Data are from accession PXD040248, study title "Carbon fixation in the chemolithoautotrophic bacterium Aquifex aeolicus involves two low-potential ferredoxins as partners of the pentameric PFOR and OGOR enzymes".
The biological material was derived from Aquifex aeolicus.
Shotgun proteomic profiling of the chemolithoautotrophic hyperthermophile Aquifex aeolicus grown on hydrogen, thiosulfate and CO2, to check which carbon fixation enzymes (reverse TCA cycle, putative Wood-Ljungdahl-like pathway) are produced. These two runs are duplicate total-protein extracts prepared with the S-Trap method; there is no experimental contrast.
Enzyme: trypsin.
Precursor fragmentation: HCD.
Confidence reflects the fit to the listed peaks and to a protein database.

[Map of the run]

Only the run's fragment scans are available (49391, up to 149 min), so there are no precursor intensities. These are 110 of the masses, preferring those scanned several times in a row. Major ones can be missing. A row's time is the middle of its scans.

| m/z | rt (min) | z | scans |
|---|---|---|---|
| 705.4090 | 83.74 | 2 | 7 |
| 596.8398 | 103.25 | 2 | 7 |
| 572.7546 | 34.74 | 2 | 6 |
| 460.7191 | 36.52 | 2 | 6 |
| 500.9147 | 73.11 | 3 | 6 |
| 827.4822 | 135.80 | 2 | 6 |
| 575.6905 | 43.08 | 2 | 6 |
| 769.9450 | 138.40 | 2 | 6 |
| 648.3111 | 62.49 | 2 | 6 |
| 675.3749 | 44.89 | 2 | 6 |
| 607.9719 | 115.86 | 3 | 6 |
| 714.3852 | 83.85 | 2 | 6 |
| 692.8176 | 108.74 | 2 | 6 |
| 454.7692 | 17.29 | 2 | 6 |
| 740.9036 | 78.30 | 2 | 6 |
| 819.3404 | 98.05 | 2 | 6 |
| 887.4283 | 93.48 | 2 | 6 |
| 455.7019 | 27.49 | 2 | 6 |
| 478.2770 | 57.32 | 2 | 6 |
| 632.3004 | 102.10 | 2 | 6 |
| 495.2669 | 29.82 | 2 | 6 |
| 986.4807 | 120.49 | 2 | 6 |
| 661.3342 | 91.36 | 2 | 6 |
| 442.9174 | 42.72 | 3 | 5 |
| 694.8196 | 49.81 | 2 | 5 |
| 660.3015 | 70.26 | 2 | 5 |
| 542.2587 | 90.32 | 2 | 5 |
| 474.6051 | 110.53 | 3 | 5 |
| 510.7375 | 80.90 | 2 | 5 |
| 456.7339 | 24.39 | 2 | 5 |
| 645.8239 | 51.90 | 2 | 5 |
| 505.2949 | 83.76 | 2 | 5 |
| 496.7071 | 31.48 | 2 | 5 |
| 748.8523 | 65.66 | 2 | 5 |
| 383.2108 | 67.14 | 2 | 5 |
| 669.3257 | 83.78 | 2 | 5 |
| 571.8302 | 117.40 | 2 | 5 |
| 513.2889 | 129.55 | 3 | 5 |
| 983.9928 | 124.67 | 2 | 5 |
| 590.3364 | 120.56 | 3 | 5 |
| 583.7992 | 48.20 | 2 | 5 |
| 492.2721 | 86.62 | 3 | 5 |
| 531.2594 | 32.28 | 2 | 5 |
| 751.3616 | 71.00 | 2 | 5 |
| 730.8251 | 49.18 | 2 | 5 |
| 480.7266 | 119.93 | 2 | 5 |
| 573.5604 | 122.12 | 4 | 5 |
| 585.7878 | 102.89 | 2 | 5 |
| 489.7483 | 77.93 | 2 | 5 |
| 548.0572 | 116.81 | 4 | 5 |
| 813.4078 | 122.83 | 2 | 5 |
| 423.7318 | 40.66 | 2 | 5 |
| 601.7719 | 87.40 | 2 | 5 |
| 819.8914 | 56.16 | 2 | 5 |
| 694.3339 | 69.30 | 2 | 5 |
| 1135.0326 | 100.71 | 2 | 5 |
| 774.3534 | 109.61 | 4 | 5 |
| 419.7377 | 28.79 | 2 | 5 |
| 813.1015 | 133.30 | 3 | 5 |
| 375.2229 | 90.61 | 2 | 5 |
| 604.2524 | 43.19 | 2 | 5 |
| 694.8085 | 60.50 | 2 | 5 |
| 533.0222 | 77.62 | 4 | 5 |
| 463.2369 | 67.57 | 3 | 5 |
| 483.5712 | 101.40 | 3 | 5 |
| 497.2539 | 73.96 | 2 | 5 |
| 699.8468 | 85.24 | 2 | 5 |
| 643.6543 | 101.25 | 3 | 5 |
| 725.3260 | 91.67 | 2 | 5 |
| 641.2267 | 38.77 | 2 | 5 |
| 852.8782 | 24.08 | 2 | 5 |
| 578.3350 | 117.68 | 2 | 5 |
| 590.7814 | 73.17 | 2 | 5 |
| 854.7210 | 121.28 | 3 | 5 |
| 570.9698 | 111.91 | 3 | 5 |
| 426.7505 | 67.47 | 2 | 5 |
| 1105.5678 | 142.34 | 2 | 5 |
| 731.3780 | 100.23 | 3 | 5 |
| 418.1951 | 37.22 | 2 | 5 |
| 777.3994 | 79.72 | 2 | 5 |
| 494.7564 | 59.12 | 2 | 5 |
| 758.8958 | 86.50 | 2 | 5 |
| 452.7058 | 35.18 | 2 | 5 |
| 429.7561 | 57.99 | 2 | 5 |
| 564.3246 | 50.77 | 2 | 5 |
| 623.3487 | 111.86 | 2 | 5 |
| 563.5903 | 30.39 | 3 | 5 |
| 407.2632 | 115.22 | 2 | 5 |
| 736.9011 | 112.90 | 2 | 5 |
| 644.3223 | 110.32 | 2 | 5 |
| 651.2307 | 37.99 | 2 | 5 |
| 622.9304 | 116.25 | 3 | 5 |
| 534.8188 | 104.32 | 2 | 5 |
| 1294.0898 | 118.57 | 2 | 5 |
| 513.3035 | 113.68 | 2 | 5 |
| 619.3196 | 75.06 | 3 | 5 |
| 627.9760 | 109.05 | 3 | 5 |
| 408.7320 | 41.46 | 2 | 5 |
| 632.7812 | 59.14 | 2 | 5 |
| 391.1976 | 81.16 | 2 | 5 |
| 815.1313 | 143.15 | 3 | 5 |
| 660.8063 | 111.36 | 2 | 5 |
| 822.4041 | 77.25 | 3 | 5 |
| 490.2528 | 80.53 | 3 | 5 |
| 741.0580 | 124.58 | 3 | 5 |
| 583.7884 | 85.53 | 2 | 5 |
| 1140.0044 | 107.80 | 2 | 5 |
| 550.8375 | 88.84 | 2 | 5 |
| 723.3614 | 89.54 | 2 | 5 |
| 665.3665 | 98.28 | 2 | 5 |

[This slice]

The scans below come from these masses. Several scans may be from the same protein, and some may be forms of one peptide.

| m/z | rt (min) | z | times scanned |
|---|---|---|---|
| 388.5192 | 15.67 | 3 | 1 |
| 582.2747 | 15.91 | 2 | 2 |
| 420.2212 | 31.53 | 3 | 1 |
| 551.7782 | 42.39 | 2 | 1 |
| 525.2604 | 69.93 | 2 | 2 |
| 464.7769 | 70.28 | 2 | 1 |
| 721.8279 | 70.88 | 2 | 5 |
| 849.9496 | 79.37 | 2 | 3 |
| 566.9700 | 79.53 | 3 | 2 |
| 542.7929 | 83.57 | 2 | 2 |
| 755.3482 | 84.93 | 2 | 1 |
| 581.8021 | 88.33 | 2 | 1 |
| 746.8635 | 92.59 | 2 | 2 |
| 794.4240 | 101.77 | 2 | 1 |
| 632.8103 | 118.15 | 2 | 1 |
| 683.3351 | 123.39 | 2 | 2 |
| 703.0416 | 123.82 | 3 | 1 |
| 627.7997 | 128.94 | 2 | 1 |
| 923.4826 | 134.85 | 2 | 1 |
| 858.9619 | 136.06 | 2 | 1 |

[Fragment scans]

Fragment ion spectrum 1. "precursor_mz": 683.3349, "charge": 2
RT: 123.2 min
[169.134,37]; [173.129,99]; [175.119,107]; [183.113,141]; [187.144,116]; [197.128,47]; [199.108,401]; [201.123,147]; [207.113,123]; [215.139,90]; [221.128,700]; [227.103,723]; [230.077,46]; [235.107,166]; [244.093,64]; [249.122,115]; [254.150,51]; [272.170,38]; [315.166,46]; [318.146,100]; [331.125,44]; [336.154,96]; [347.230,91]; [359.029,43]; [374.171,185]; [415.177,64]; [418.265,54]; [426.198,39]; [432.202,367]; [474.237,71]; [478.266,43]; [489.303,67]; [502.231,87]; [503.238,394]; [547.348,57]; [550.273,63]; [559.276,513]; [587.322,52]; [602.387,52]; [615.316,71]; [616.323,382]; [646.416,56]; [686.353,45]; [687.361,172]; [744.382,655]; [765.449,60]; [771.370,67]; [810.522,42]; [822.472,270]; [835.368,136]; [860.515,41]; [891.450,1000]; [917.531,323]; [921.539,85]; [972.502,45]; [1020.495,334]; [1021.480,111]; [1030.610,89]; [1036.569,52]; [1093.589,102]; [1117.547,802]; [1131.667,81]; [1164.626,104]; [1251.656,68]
Candidate: TFPEFGALAPC(cam)R
Confidence in the match: almost certain
From: Uncharacterized protein aq_1800 (aq_1800, O67669)
Ions assigned: 891.450 = y8+; 1117.547 = y10+; 227.103 = internal-PE; 221.128 = a2+; 744.382 = y7+; 559.276 = y10++; 199.108 = internal-PE-CO; 503.238 = y4+; 616.323 = y5+; 432.202 = y3+; 1020.495 = y9+; 374.171 = internal-FPE; 687.361 = y6+; 249.122 = b2+; 175.119 = y1+; 502.231 = internal-PEFGA; 615.316 = internal-PEFGAL; 415.177 = y3-NH3+; 550.273 = y10-H2O++

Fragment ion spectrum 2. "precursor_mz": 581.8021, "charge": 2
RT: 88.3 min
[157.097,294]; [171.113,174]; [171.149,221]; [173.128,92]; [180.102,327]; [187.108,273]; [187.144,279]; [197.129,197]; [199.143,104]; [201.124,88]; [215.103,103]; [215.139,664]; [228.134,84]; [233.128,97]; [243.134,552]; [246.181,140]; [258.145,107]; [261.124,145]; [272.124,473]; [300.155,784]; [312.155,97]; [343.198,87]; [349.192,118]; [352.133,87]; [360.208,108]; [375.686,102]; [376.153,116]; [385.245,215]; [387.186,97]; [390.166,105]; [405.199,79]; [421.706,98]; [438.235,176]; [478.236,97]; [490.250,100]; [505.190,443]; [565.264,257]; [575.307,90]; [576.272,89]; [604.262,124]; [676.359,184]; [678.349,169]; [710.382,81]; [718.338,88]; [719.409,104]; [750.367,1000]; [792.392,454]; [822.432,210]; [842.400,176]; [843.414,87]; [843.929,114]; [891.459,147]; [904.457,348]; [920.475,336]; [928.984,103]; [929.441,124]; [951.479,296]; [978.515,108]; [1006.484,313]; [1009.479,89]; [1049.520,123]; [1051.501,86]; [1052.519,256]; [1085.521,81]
Candidate: IEGIPYEDVK
Confidence in the match: almost certain
From: Uncharacterized protein aq_1800 (aq_1800, O67669)
Ions assigned: 750.367 = y6+; 300.155 = b3+; 215.139 = a2+; 243.134 = b2+; 505.190 = internal-PYED; 920.475 = y8+; 246.181 = y2+; 604.262 = internal-PYEDV; 1049.520 = y9+; 390.166 = internal-PYE; 375.686 = y6++; 490.250 = y4+; 343.198 = y3-H2O+

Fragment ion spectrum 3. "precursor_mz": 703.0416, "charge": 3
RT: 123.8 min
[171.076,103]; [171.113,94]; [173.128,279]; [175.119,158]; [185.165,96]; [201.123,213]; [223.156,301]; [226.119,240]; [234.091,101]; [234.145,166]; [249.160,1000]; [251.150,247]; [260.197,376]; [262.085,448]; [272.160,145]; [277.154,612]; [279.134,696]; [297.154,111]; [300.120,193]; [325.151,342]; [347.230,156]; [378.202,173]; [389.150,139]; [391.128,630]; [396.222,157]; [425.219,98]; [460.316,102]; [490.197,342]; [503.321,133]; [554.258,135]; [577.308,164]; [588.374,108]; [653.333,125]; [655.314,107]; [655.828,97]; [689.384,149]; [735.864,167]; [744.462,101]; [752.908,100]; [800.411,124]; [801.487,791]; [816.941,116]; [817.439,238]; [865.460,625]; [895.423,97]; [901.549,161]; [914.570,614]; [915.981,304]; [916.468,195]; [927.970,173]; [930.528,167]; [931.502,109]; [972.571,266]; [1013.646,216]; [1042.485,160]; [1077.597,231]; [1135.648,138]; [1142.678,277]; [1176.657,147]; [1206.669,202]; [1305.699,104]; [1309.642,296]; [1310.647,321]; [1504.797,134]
Candidate: YLTPQAQEVFLQADKDIK
Confidence in the match: almost certain
From: Uncharacterized protein aq_1800 (aq_1800, O67669)
Ions assigned: 249.160 = a2+; 865.460 = y15++; 277.154 = b2+; 260.197 = y2+; 915.981 = y16++; 817.439 = y7+; 1077.597 = y9+; 378.202 = b3+; 930.528 = y8+; 577.308 = y15+++; 689.384 = y6+; 1176.657 = y10+; 554.258 = internal-PQAQE; 1504.797 = y13+; 503.321 = y4+; 800.411 = y7-NH3+; 816.941 = y14++; 297.154 = internal-PQA; 1305.699 = y11+; 752.908 = y13++
Apparently also in the isolation window: TC(cam)EVLGGVGALISK (2+, m/z 702.38): 234.145 = y2+; 262.085 = b2+; 347.230 = y3+; 391.128 = b3+; 460.316 = y4+; 490.197 = b4+; 588.374 = y6+; 744.462 = y8+; 801.487 = y9+; 914.570 = y10+; 1142.678 = y12+

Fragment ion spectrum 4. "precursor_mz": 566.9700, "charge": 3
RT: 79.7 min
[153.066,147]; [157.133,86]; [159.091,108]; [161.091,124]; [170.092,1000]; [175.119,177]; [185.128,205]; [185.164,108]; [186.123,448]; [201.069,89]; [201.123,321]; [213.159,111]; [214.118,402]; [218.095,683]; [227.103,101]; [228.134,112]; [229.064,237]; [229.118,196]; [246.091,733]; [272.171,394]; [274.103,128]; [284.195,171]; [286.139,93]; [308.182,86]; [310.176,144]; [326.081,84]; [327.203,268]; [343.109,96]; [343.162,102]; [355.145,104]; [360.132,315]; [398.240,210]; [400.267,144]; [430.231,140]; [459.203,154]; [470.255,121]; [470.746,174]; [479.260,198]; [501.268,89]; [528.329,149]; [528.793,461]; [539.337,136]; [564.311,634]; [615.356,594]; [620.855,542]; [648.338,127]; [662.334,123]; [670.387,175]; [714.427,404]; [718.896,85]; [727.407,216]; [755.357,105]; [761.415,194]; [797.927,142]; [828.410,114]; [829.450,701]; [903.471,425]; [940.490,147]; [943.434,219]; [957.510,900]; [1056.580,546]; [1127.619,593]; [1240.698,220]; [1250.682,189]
Candidate: NMNVLAVQDVSQKPR
Confidence in the match: almost certain
From: Uncharacterized protein aq_1800 (aq_1800, O67669)
Ions assigned: 957.510 = y8+; 246.091 = b2+; 829.450 = y7+; 218.095 = a2+; 564.311 = y10++; 615.356 = y5+; 1127.619 = y10+; 1056.580 = y9+; 620.855 = y11++; 528.793 = y9++; 186.123 = internal-NV-CO; 714.427 = y6+; 214.118 = internal-NV; 272.171 = y2+; 360.132 = b3+; 327.203 = internal-NVL; 229.064 = b2-NH3+; 1240.698 = y11+; 727.407 = y13++; 398.240 = internal-NVLA; 185.128 = internal-LA; 479.260 = y8++; 175.119 = y1+; 670.387 = y12++; 470.746 = y8-NH3++; 284.195 = internal-VLA; 459.203 = b4+; 528.329 = y4+; 940.490 = y8-NH3+; 400.267 = y3+; 470.255 = y8-H2O++; 228.134 = internal-VQ; 213.159 = internal-VL; 185.164 = internal-VL-CO; 343.162 = internal-VQD; 343.109 = b3-NH3+; 157.133 = internal-LA-CO; 308.182 = y5++; 718.896 = y13-NH3++

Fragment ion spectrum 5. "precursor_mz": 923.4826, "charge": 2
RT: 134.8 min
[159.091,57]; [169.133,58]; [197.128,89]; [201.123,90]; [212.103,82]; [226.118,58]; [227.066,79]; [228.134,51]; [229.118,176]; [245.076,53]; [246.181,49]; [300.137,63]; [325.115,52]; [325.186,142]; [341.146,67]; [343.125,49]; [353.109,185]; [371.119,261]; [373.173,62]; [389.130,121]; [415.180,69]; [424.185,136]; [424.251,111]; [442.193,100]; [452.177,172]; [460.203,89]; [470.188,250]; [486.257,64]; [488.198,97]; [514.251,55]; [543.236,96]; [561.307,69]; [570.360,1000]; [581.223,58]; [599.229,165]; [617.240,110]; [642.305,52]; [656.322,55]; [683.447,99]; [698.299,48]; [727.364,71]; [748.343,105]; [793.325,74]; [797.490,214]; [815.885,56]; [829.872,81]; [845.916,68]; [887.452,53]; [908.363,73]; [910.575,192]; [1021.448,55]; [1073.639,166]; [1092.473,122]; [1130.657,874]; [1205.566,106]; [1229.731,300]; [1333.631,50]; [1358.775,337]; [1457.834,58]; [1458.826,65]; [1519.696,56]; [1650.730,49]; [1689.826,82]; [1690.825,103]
Candidate: EDGSVEVGYINIPNLVK
Confidence in the match: almost certain
From: Uncharacterized protein aq_1800 (aq_1800, O67669)
Ions assigned: 570.360 = y5+; 1130.657 = y10+; 1358.775 = y12+; 1229.731 = y11+; 371.119 = b4-H2O+; 470.188 = b5-H2O+; 797.490 = y7+; 910.575 = y8+; 229.118 = internal-VE; 1073.639 = y9+; 599.229 = b6-H2O+; 325.186 = internal-NIP; 389.130 = b4+; 617.240 = b6+; 683.447 = y6+; 488.198 = b5+; 201.123 = internal-VE-CO; 460.203 = a5+; 212.103 = internal-PN; 227.066 = b2-H2O+; 1458.826 = y13+ iso1; 373.173 = internal-GSVE; 1457.834 = y13+; 245.076 = b2+; 228.134 = internal-IN; 246.181 = y2+; 698.299 = b7-H2O+

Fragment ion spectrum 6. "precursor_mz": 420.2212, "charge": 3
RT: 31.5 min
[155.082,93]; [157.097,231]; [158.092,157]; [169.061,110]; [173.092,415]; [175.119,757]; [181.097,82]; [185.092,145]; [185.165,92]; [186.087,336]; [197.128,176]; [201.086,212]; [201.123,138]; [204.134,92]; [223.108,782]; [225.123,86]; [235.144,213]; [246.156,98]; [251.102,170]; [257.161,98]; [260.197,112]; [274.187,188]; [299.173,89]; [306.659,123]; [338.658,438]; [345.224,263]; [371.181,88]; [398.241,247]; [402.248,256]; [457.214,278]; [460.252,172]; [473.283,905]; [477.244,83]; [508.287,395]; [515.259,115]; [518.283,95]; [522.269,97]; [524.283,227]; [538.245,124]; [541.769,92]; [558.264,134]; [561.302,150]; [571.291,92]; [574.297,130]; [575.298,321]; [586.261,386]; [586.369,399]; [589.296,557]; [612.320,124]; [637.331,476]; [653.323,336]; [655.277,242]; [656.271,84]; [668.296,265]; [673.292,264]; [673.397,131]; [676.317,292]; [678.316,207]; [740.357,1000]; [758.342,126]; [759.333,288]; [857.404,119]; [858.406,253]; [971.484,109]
Candidate: REGNESLAQVR
Confidence in the match: almost certain
From: Succinate dehydrogenase flavoprotein subunit (frdA, O66855)
Ions assigned: 473.283 = y4+; 175.119 = y1+; 586.369 = y5+; 586.261 = b5+; 457.214 = b4+; 673.292 = b6+; 402.248 = y3+; 655.277 = b6-H2O+; 274.187 = y2+; 158.092 = y1-NH3+; 558.264 = a5+; 673.397 = y6+; 857.404 = b8+; 257.161 = y2-NH3+; 299.173 = internal-AQV; 656.271 = b6-NH3+

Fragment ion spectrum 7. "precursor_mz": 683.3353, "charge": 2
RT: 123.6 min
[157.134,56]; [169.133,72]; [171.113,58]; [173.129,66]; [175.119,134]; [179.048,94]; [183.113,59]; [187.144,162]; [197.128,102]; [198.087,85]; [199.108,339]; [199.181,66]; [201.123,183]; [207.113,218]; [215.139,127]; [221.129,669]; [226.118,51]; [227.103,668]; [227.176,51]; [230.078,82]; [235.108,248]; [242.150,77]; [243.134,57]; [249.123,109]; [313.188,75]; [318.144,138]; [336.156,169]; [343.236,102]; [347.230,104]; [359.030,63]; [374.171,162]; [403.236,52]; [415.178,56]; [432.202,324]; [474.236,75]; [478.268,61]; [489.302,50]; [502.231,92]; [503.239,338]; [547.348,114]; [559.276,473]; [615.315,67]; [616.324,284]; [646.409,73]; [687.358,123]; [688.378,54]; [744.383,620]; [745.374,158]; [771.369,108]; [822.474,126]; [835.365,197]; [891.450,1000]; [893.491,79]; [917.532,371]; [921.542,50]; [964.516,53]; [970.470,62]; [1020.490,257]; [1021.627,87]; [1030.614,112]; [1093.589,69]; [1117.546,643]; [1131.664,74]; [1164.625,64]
Same precursor as scan 1 and at about the same time. Shared peaks include that scan's y4+, y5+, y6+, y7+, y8+, y9+, y10+ and y10++.
Candidate: TFPEFGALAPC(cam)R
Confidence in the match: almost certain
From: Uncharacterized protein aq_1800 (aq_1800, O67669)
Ions assigned: 891.450 = y8+; 221.129 = a2+; 227.103 = internal-PE; 1117.546 = y10+; 744.383 = y7+; 559.276 = y10++; 199.108 = internal-PE-CO; 503.239 = y4+; 432.202 = y3+; 616.324 = y5+; 1020.490 = y9+; 374.171 = internal-FPE; 175.119 = y1+; 687.358 = y6+; 249.123 = b2+; 502.231 = y9-NH3++; 242.150 = internal-GAL; 313.188 = internal-GALA; 615.315 = internal-PEFGAL; 415.178 = y3-NH3+

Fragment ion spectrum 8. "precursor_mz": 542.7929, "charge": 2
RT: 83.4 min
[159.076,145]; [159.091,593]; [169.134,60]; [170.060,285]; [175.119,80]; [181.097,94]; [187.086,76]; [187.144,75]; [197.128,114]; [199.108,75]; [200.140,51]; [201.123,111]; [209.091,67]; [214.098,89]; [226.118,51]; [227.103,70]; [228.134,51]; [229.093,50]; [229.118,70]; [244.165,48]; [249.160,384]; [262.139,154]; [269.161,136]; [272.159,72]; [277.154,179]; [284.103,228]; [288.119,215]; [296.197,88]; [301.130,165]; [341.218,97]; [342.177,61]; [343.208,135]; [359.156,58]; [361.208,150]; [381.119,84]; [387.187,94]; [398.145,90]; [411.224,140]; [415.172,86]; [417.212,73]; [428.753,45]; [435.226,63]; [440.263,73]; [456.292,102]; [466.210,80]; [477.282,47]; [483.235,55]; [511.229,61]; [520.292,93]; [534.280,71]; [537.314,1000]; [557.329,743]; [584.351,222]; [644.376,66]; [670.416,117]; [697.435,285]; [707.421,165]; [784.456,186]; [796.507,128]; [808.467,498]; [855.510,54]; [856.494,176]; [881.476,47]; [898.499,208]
Candidate: WNNIPVVDK
Confidence in the match: almost certain
From: Succinate dehydrogenase flavoprotein subunit (frdA, O66855)
Ions assigned: 557.329 = y5+; 159.091 = imm W; 284.103 = b2-NH3+; 898.499 = y8+; 784.456 = y7+; 301.130 = b2+; 262.139 = y2+; 361.208 = y3+; 411.224 = internal-PVVD; 670.416 = y6+; 398.145 = b3-NH3+; 296.197 = internal-PVV; 415.172 = b3+; 534.280 = parent-NH3++; 511.229 = b4-NH3+; 342.177 = internal-NNI; 881.476 = y8-NH3+

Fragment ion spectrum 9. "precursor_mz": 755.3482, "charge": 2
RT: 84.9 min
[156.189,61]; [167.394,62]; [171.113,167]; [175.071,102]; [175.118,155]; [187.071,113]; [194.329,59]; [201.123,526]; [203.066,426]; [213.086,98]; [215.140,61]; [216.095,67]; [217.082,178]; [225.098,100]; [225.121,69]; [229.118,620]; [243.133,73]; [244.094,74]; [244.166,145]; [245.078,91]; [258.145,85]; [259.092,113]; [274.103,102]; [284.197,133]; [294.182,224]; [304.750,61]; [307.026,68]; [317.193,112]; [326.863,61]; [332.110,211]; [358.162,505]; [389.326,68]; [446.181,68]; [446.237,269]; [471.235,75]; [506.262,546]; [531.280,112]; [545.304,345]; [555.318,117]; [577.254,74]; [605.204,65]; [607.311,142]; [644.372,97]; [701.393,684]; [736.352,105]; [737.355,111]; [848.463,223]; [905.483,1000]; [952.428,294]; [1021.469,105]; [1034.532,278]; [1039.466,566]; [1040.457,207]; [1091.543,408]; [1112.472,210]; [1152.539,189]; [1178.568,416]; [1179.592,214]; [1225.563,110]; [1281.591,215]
Candidate: SDESGEGFGVVEAAR
Confidence in the match: almost certain
From: Hydrogenase large subunit (mbhL3, O66988)
Ions assigned: 905.483 = y9+; 701.393 = y7+; 203.066 = b2+; 1178.568 = y12+; 1091.543 = y11+; 545.304 = y5+; 1034.532 = y10+; 446.237 = y4+; 848.463 = y8+; 332.110 = b3+; 175.118 = y1+; 317.193 = y3+; 175.071 = a2+; 274.103 = internal-ESG; 644.372 = y6+; 244.094 = internal-GEG; 605.204 = b6+
Apparently also in the isolation window: VEELSSEETPDFK (2+, m/z 755.35): 229.118 = b2+; 294.182 = y2+; 358.162 = b3+; 506.262 = y4+; 607.311 = y5+; 736.352 = y6+; 952.428 = y8+; 1152.539 = y10+; 1281.591 = y11+

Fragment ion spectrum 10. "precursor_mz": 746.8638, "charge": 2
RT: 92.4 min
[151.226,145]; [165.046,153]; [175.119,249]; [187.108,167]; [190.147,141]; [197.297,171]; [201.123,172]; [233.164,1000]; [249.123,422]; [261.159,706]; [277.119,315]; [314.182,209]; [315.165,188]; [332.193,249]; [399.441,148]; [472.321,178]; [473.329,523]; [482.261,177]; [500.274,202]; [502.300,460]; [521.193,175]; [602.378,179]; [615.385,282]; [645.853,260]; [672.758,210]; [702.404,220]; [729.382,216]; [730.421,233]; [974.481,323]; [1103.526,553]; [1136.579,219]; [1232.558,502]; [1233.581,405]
Candidate: LFEEDEEVGIQGK
Confidence in the match: almost certain
From: DNA 5'-3' helicase (dinG, O66684)
Ions assigned: 233.164 = a2+; 261.159 = b2+; 1103.526 = y10+; 1232.558 = y11+; 502.300 = y5+; 249.123 = internal-FE-CO; 974.481 = y9+; 277.119 = internal-FE; 332.193 = y3+; 314.182 = y3-H2O+; 315.165 = y3-NH3+; 521.193 = internal-FEED; 187.108 = y2-NH3+

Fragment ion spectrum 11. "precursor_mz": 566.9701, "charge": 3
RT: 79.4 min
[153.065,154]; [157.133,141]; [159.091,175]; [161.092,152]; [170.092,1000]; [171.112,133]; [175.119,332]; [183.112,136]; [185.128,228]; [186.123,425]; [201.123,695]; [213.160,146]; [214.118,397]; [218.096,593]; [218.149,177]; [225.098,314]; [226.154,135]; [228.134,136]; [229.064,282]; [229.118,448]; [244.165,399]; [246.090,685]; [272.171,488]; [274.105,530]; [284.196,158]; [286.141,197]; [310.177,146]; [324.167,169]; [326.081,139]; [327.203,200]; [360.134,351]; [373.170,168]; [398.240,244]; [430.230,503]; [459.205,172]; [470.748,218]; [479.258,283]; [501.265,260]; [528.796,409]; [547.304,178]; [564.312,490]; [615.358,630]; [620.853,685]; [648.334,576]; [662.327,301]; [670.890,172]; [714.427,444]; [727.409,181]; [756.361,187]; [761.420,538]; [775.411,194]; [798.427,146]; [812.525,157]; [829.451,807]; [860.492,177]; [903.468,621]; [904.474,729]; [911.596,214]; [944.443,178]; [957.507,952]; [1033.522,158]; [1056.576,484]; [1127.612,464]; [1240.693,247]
Same precursor as scan 4 and at about the same time. The peaks in common include that scan's y8++, y9+, y9++, y10+, y10++, y11+, y11++ and y13++.
Candidate: NMNVLAVQDVSQKPR
Confidence in the match: almost certain
From: Uncharacterized protein aq_1800 (aq_1800, O67669)
Ions assigned: 957.507 = y8+; 829.451 = y7+; 246.090 = b2+; 620.853 = y11++; 615.358 = y5+; 218.096 = a2+; 564.312 = y10++; 272.171 = y2+; 1056.576 = y9+; 1127.612 = y10+; 714.427 = y6+; 186.123 = internal-NV-CO; 528.796 = y9++; 214.118 = internal-NV; 360.134 = b3+; 175.119 = y1+; 479.258 = y8++; 229.064 = b2-NH3+; 1240.693 = y11+; 398.240 = internal-NVLA; 185.128 = internal-LA; 470.748 = y8-NH3++; 327.203 = internal-NVL; 727.409 = y13++; 459.205 = b4+; 284.196 = internal-VLA; 213.160 = internal-VL; 157.133 = internal-LA-CO; 228.134 = internal-VQ; 226.154 = internal-KP; 171.112 = internal-AV

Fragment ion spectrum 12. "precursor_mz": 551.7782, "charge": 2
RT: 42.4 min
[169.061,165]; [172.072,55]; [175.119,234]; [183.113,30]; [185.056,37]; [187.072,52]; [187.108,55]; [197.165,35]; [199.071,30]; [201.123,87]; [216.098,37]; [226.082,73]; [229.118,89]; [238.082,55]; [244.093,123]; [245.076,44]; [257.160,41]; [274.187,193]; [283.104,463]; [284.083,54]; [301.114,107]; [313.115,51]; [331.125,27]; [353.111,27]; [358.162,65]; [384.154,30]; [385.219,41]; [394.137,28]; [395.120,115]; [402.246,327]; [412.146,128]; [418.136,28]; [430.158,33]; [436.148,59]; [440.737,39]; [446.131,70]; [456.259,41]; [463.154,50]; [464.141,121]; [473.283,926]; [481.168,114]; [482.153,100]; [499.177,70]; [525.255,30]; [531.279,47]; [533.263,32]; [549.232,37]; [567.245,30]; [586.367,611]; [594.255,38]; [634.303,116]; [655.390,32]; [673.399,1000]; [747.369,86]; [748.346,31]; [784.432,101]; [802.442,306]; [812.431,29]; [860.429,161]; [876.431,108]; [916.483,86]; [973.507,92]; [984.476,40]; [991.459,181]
Compared with scan 6, the neutral mass is about 156.10 Da lighter. The peaks in common include scan 6's y1+, y2+, y3+, y4+, y5+ and y6+. Moved by the same mass: that scan's b4+ to 301.114 (b3+ here), b5+ to 430.158 (b4+ here).
Candidate: EGNESLAQVR
Confidence in the match: almost certain
From: Succinate dehydrogenase flavoprotein subunit (frdA, O66855)
Ions assigned: 673.399 = y6+; 473.283 = y4+; 586.367 = y5+; 283.104 = b3-H2O+; 402.246 = y3+; 802.442 = y7+; 175.119 = y1+; 274.187 = y2+; 169.061 = b2-H2O+; 412.146 = b4-H2O+; 244.093 = internal-NE; 301.114 = b3+; 784.432 = y7-H2O+; 973.507 = y9+; 201.123 = internal-SL; 916.483 = y8+; 226.082 = internal-NE-H2O; 499.177 = b5-H2O+; 172.072 = internal-GN; 187.072 = b2+; 313.115 = internal-NES-H2O; 456.259 = y4-NH3+; 257.160 = y2-NH3+; 385.219 = y3-NH3+; 216.098 = internal-NE-CO; 430.158 = b4+; 655.390 = y6-H2O+; 183.113 = internal-SL-H2O; 331.125 = internal-NES
Apparently also in the isolation window: IDELTEEQK (2+, m/z 552.77): 229.118 = b2+; 358.162 = b3+; 634.303 = y5+; 876.431 = y7+; 991.459 = y8+

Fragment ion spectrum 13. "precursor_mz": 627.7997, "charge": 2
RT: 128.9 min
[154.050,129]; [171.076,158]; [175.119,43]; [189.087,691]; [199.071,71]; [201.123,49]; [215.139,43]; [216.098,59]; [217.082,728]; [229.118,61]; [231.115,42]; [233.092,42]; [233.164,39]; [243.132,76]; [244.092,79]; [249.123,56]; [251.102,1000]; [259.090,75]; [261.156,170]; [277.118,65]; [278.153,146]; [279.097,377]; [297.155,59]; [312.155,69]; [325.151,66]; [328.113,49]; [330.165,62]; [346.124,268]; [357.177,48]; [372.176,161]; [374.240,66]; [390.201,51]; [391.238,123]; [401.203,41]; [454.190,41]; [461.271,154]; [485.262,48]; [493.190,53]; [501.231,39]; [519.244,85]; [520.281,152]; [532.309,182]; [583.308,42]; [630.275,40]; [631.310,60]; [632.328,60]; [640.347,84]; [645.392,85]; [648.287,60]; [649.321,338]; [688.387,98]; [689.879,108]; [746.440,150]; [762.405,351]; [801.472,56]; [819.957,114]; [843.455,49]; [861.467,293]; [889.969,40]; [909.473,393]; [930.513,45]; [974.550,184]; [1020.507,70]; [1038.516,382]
Candidate: SEEFIEELMK
Confidence in the match: almost certain
From: Succinate dehydrogenase flavoprotein subunit (frdA, O66855)
Ions assigned: 217.082 = b2+; 189.087 = a2+; 909.473 = y7+; 1038.516 = y8+; 762.405 = y6+; 649.321 = y5+; 346.124 = b3+; 372.176 = internal-IEE; 520.281 = y4+; 278.153 = y2+; 391.238 = y3+; 519.244 = internal-EEFI; 243.132 = internal-IE; 259.090 = internal-EE; 199.071 = b2-H2O+; 1020.507 = y8-H2O+; 277.118 = internal-EF; 631.310 = y5-H2O+; 249.123 = internal-EF-CO; 493.190 = b4+; 390.201 = internal-EFI; 328.113 = b3-H2O+; 485.262 = internal-IEEL; 215.139 = internal-IE-CO
Apparently also in the isolation window: DYLDTLASLNK (2+, m/z 626.82): 261.156 = y2+; 279.097 = b2+; 374.240 = y3+; 461.271 = y4+; 532.309 = y5+; 645.392 = y6+; 746.440 = y7+; 861.467 = y8+; 974.550 = y9+

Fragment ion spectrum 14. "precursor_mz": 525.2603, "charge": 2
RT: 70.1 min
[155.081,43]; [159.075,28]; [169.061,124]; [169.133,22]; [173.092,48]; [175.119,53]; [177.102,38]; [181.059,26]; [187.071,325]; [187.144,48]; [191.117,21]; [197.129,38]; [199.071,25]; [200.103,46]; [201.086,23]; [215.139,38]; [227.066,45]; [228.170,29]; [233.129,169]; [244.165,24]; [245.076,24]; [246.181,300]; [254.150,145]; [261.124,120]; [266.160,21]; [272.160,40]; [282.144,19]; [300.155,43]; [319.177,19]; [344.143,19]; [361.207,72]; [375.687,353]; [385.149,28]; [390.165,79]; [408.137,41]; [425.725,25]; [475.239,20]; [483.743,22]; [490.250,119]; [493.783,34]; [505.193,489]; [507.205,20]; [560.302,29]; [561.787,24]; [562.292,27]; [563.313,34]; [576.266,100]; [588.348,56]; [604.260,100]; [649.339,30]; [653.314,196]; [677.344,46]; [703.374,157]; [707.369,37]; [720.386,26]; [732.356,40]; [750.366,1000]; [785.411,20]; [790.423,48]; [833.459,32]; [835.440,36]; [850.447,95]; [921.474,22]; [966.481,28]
Relative to scan 2, the neutral mass is about 113.08 Da lighter. Shared peaks include that scan's y2+, y4+, y6+ and y6++. Shifted by that mass: that scan's b3+ to 187.071 (b2+ here).
Candidate: EGIPYEDVK
Confidence in the match: almost certain
From: Uncharacterized protein aq_1800 (aq_1800, O67669)
Ions assigned: 750.366 = y6+; 505.193 = internal-PYED; 375.687 = y6++; 187.071 = b2+; 246.181 = y2+; 653.314 = y5+; 233.129 = internal-PY-CO; 169.061 = b2-H2O+; 261.124 = internal-PY; 490.250 = y4+; 604.260 = internal-PYEDV; 390.165 = internal-PYE; 361.207 = y3+; 227.066 = internal-ED-H2O; 300.155 = b3+; 408.137 = internal-YED; 272.160 = a3+; 732.356 = y6-H2O+; 228.170 = y2-H2O+; 159.075 = a2+; 245.076 = internal-ED; 507.205 = internal-YEDV; 282.144 = b3-H2O+; 344.143 = internal-EDV

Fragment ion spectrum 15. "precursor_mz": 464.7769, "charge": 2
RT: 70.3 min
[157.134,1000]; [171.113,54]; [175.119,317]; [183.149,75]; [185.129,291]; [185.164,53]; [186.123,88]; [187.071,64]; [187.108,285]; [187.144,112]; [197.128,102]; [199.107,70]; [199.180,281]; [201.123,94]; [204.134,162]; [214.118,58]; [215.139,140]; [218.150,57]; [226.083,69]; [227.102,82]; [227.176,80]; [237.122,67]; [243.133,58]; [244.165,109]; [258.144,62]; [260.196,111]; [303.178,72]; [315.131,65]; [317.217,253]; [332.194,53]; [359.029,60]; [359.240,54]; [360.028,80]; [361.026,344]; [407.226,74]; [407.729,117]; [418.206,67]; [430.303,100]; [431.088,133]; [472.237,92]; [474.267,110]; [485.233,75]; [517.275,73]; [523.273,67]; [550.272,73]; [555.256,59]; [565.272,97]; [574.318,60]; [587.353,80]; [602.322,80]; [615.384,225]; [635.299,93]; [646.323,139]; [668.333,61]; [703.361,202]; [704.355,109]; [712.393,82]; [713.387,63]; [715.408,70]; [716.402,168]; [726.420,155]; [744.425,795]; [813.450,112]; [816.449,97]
Candidate: AIENAIGIK
Confidence in the match: almost certain
From: Hydrogenase large subunit (mbhL3, O66988)
Ions assigned: 157.134 = a2+; 744.425 = y7+; 185.129 = b2+; 317.217 = y3+; 615.384 = y6+; 726.420 = y7-H2O+; 260.196 = y2+; 430.303 = y4+; 315.131 = internal-ENA

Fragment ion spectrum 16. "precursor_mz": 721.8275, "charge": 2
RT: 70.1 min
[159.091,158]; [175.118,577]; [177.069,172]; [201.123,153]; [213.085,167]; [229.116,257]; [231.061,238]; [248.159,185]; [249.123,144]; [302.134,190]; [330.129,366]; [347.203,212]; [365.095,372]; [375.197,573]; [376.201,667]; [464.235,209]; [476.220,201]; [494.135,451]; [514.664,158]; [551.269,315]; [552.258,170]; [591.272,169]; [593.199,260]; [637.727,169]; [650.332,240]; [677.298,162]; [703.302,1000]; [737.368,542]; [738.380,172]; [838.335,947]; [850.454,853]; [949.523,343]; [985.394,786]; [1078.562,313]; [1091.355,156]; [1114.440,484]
Candidate: unassigned

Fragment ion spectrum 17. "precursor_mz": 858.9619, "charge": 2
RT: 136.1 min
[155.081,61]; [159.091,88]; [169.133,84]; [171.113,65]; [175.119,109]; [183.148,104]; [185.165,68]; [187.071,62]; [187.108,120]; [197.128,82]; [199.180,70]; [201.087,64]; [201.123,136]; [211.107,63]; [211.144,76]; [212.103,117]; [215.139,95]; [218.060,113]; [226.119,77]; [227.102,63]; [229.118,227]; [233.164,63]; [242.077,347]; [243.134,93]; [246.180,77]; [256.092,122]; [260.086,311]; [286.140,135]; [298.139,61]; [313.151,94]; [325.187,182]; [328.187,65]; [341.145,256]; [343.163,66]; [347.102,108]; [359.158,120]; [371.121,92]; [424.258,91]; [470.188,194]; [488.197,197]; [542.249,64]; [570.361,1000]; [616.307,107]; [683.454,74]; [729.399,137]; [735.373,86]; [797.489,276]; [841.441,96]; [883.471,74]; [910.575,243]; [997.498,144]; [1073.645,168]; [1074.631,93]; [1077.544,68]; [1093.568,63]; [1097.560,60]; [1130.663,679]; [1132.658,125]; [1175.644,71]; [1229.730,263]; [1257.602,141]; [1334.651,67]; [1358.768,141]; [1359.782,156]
Compared with scan 5, the neutral mass is about 129.04 Da lighter. Shared peaks include that scan's y5+, y6+, y7+, y8+, y9+, y10+, y11+ and y12+. Moved by the same mass: that scan's b4+ to 260.086 (b3+ here), b5+ to 359.158 (b4+ here), b6+ to 488.197 (b5+ here).
Candidate: DGSVEVGYINIPNLVK
Confidence in the match: almost certain
From: Uncharacterized protein aq_1800 (aq_1800, O67669)
Ions assigned: 570.361 = y5+; 1130.663 = y10+; 242.077 = b3-H2O+; 260.086 = b3+; 797.489 = y7+; 1229.730 = y11+; 341.145 = b4-H2O+; 910.575 = y8+; 229.118 = internal-VE; 488.197 = b5+; 470.188 = b5-H2O+; 325.187 = internal-NIP; 1073.645 = y9+; 1359.782 = y12+ iso1; 1358.768 = y12+; 201.123 = internal-VE-CO; 286.140 = internal-EVG; 187.108 = internal-SV; 359.158 = b4+; 212.103 = internal-PN; 183.148 = internal-IP-CO; 424.258 = internal-PNLV; 246.180 = y2+; 211.144 = internal-IP; 683.454 = y6+; 328.187 = internal-VEV; 211.107 = internal-VE-H2O

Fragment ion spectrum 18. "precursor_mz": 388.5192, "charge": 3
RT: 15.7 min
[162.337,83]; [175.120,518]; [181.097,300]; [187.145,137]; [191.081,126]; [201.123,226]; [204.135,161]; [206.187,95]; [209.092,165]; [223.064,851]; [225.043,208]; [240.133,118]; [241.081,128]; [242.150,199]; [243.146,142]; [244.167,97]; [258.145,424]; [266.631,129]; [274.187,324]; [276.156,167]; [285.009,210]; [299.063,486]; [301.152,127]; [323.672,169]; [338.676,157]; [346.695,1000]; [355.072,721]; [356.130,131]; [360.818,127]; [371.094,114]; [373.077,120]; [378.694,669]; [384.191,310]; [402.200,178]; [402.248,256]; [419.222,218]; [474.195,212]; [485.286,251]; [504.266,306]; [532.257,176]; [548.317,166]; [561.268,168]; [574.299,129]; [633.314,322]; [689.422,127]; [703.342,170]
Candidate: KGDTEEDIEK
Confidence in the match: almost certain
From: D-aminoacyl-tRNA deacylase (dtd, O66742)
Ions assigned: 258.145 = y2-H2O+; 633.314 = y5+; 384.191 = b4-H2O+; 504.266 = y4+; 402.200 = b4+; 276.156 = y2+; 301.152 = b3+

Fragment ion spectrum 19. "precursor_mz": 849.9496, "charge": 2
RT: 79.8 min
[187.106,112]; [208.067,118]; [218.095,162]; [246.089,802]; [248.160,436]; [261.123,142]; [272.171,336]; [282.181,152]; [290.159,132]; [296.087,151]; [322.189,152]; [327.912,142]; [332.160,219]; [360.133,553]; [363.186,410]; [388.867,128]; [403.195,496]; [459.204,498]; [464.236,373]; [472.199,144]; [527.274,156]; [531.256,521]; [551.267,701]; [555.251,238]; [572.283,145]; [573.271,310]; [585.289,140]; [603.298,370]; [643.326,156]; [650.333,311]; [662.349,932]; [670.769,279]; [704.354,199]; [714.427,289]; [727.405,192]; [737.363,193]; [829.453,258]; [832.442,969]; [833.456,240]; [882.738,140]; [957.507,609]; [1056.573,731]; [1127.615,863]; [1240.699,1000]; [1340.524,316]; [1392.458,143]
Same neutral mass as scan 4, in a different charge state and at about the same time. The peaks in common include scan 4's y2+, y6+, y7+, y8+, y9+, y10+, y11+ and y13++.
Candidate: NMNVLAVQDVSQKPR
Confidence in the match: almost certain
From: Uncharacterized protein aq_1800 (aq_1800, O67669)
Ions assigned: 1240.699 = y11+; 1127.615 = y10+; 246.089 = b2+; 1056.573 = y9+; 957.507 = y8+; 360.133 = b3+; 459.204 = b4+; 272.171 = y2+; 714.427 = y6+; 829.453 = y7+; 555.251 = b5-NH3+; 727.405 = y13++; 218.095 = a2+; 643.326 = b6+; 572.283 = b5+; 187.106 = internal-VS

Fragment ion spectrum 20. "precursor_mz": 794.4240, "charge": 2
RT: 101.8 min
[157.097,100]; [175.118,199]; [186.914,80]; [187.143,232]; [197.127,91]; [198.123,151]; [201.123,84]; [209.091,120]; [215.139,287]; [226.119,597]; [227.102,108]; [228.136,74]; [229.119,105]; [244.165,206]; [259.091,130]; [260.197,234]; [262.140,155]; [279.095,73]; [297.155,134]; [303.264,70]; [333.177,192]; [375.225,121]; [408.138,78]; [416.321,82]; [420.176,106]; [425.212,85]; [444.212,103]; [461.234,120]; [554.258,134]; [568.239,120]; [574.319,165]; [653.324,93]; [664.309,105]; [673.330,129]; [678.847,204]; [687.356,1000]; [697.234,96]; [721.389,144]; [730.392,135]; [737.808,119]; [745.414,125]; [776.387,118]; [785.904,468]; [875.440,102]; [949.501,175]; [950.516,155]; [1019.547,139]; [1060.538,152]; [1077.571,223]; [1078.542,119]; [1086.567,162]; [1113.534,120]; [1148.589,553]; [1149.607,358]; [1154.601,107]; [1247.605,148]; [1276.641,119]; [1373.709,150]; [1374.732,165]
Candidate: LTPQAQEVFLQADK
Confidence in the match: almost certain
From: Uncharacterized protein aq_1800 (aq_1800, O67669)
Ions assigned: 687.356 = y12++; 226.119 = internal-PQ; 1148.589 = y10+; 785.904 = parent-NH3++; 215.139 = b2+; 187.143 = a2+; 678.847 = y12-NH3++; 333.177 = y3+; 949.501 = y8+; 574.319 = y5+; 262.140 = y2+; 1060.538 = y9-NH3+; 198.123 = internal-PQ-CO; 1373.709 = y12+; 721.389 = y6+; 554.258 = internal-PQAQE; 297.155 = internal-PQA; 461.234 = y4+; 1276.641 = y11+; 229.119 = internal-EV; 444.212 = y4-NH3+; 653.324 = internal-PQAQEV; 197.127 = b2-H2O+; 425.212 = internal-PQAQ; 201.123 = internal-EV-CO

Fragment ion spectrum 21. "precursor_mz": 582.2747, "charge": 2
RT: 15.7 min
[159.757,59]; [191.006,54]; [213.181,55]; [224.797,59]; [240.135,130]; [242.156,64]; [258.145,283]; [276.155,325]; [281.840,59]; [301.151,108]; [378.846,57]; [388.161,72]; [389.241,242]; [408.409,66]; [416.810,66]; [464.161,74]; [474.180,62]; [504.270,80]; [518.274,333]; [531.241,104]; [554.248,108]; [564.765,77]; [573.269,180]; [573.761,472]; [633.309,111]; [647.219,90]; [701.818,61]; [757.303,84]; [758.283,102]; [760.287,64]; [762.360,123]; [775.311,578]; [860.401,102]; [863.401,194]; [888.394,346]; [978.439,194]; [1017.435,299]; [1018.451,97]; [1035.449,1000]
Same neutral mass as scan 18, in a different charge state and at about the same time. Shared peaks include scan 18's b3+, y2+, y4+ and y5+.
Candidate: KGDTEEDIEK
Confidence in the match: almost certain
From: D-aminoacyl-tRNA deacylase (dtd, O66742)
Ions assigned: 1035.449 = y9+; 775.311 = b7+; 573.761 = parent-NH3++; 888.394 = b8+; 276.155 = y2+; 1017.435 = b9+; 258.145 = y2-H2O+; 389.241 = y3+; 863.401 = y7+; 573.269 = parent-H2O++; 762.360 = y6+; 633.309 = y5+; 301.151 = b3+; 531.241 = b5+; 860.401 = a8+; 758.283 = b7-NH3+; 757.303 = b7-H2O+; 504.270 = y4+; 388.161 = b7++

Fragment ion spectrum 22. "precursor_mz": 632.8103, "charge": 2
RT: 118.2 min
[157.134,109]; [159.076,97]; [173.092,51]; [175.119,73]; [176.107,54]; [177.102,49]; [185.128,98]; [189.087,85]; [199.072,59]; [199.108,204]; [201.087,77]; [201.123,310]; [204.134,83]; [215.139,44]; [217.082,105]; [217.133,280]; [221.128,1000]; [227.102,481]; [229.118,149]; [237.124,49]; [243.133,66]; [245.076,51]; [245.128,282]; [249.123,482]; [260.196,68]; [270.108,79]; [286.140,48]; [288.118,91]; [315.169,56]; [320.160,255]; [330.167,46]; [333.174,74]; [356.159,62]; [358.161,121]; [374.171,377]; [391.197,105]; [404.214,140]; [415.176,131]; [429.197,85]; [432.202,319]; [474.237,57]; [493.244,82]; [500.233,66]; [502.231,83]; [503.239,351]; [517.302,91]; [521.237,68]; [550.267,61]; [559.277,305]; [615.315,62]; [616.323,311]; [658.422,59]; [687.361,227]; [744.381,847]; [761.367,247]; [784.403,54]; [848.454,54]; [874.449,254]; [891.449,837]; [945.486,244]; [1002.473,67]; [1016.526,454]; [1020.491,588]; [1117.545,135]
Against scan 1, this peptide measures about 101.05 Da lighter. Shared peaks include that scan's y4+, y5+, y6+, y7+, y8+, y9+, y10+ and y10++.
Candidate: FPEFGALAPC(cam)R
Confidence in the match: almost certain
From: Uncharacterized protein aq_1800 (aq_1800, O67669)
Ions assigned: 744.381 = y7+; 891.449 = y8+; 1020.491 = y9+; 227.102 = internal-PE; 374.171 = b3+; 503.239 = y4+; 432.202 = y3+; 616.323 = y5+; 559.277 = y10++; 245.128 = b2+; 217.133 = a2+; 687.361 = y6+; 199.108 = internal-PE-CO; 1117.545 = y10+; 415.176 = y3-NH3+; 157.134 = internal-AL-CO; 185.128 = internal-AL; 502.231 = internal-PEFGA; 493.244 = a4+; 175.119 = y1+; 521.237 = b4+; 1002.473 = y9-H2O+; 615.315 = internal-PEFGAL; 356.159 = b3-H2O+; 550.267 = y10-H2O++

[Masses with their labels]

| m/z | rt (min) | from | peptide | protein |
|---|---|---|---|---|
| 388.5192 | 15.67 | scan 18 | KGDTEEDIEK | dtd |
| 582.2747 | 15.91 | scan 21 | KGDTEEDIEK | dtd |
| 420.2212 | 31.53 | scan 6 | REGNESLAQVR | frdA |
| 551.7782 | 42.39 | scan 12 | EGNESLAQVR | frdA |
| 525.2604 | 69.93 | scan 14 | EGIPYEDVK | aq_1800 |
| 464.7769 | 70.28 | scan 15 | AIENAIGIK | mbhL3 |
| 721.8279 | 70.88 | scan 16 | unknown | - |
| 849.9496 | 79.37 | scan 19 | NMNVLAVQDVSQKPR | aq_1800 |
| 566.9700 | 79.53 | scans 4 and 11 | NMNVLAVQDVSQKPR | aq_1800 |
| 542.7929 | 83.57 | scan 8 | WNNIPVVDK | frdA |
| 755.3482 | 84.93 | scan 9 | SDESGEGFGVVEAAR | mbhL3 |
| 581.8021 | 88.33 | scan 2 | IEGIPYEDVK | aq_1800 |
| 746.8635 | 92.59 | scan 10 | LFEEDEEVGIQGK | dinG |
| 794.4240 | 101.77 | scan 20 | LTPQAQEVFLQADK | aq_1800 |
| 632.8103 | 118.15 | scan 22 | FPEFGALAPC(cam)R | aq_1800 |
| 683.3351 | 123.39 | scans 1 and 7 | TFPEFGALAPC(cam)R | aq_1800 |
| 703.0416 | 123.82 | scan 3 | YLTPQAQEVFLQADKDIK | aq_1800 |
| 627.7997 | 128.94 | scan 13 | SEEFIEELMK | frdA |
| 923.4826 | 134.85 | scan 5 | EDGSVEVGYINIPNLVK | aq_1800 |
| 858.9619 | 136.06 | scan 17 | DGSVEVGYINIPNLVK | aq_1800 |

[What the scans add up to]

- Scans 1, 2, 3, 4, 5, 7, 11, 14, 17, 19, 20 and 22: 9 peptides of Uncharacterized protein aq_1800 (aq_1800, O67669). These scans cover residues 26-35, 46-60, 78-89, 96-112 and 117-134 of its 144 residues.
- Scans 6, 8, 12 and 13: 4 peptides of Succinate dehydrogenase flavoprotein subunit (frdA, O66855). These scans cover residues 425-445 and 479-487 of its 571 residues.
- Scans 9 and 15: 2 peptides of Hydrogenase large subunit (mbhL3, O66988). These scans cover residues 73-81 and 335-349 of its 416 residues.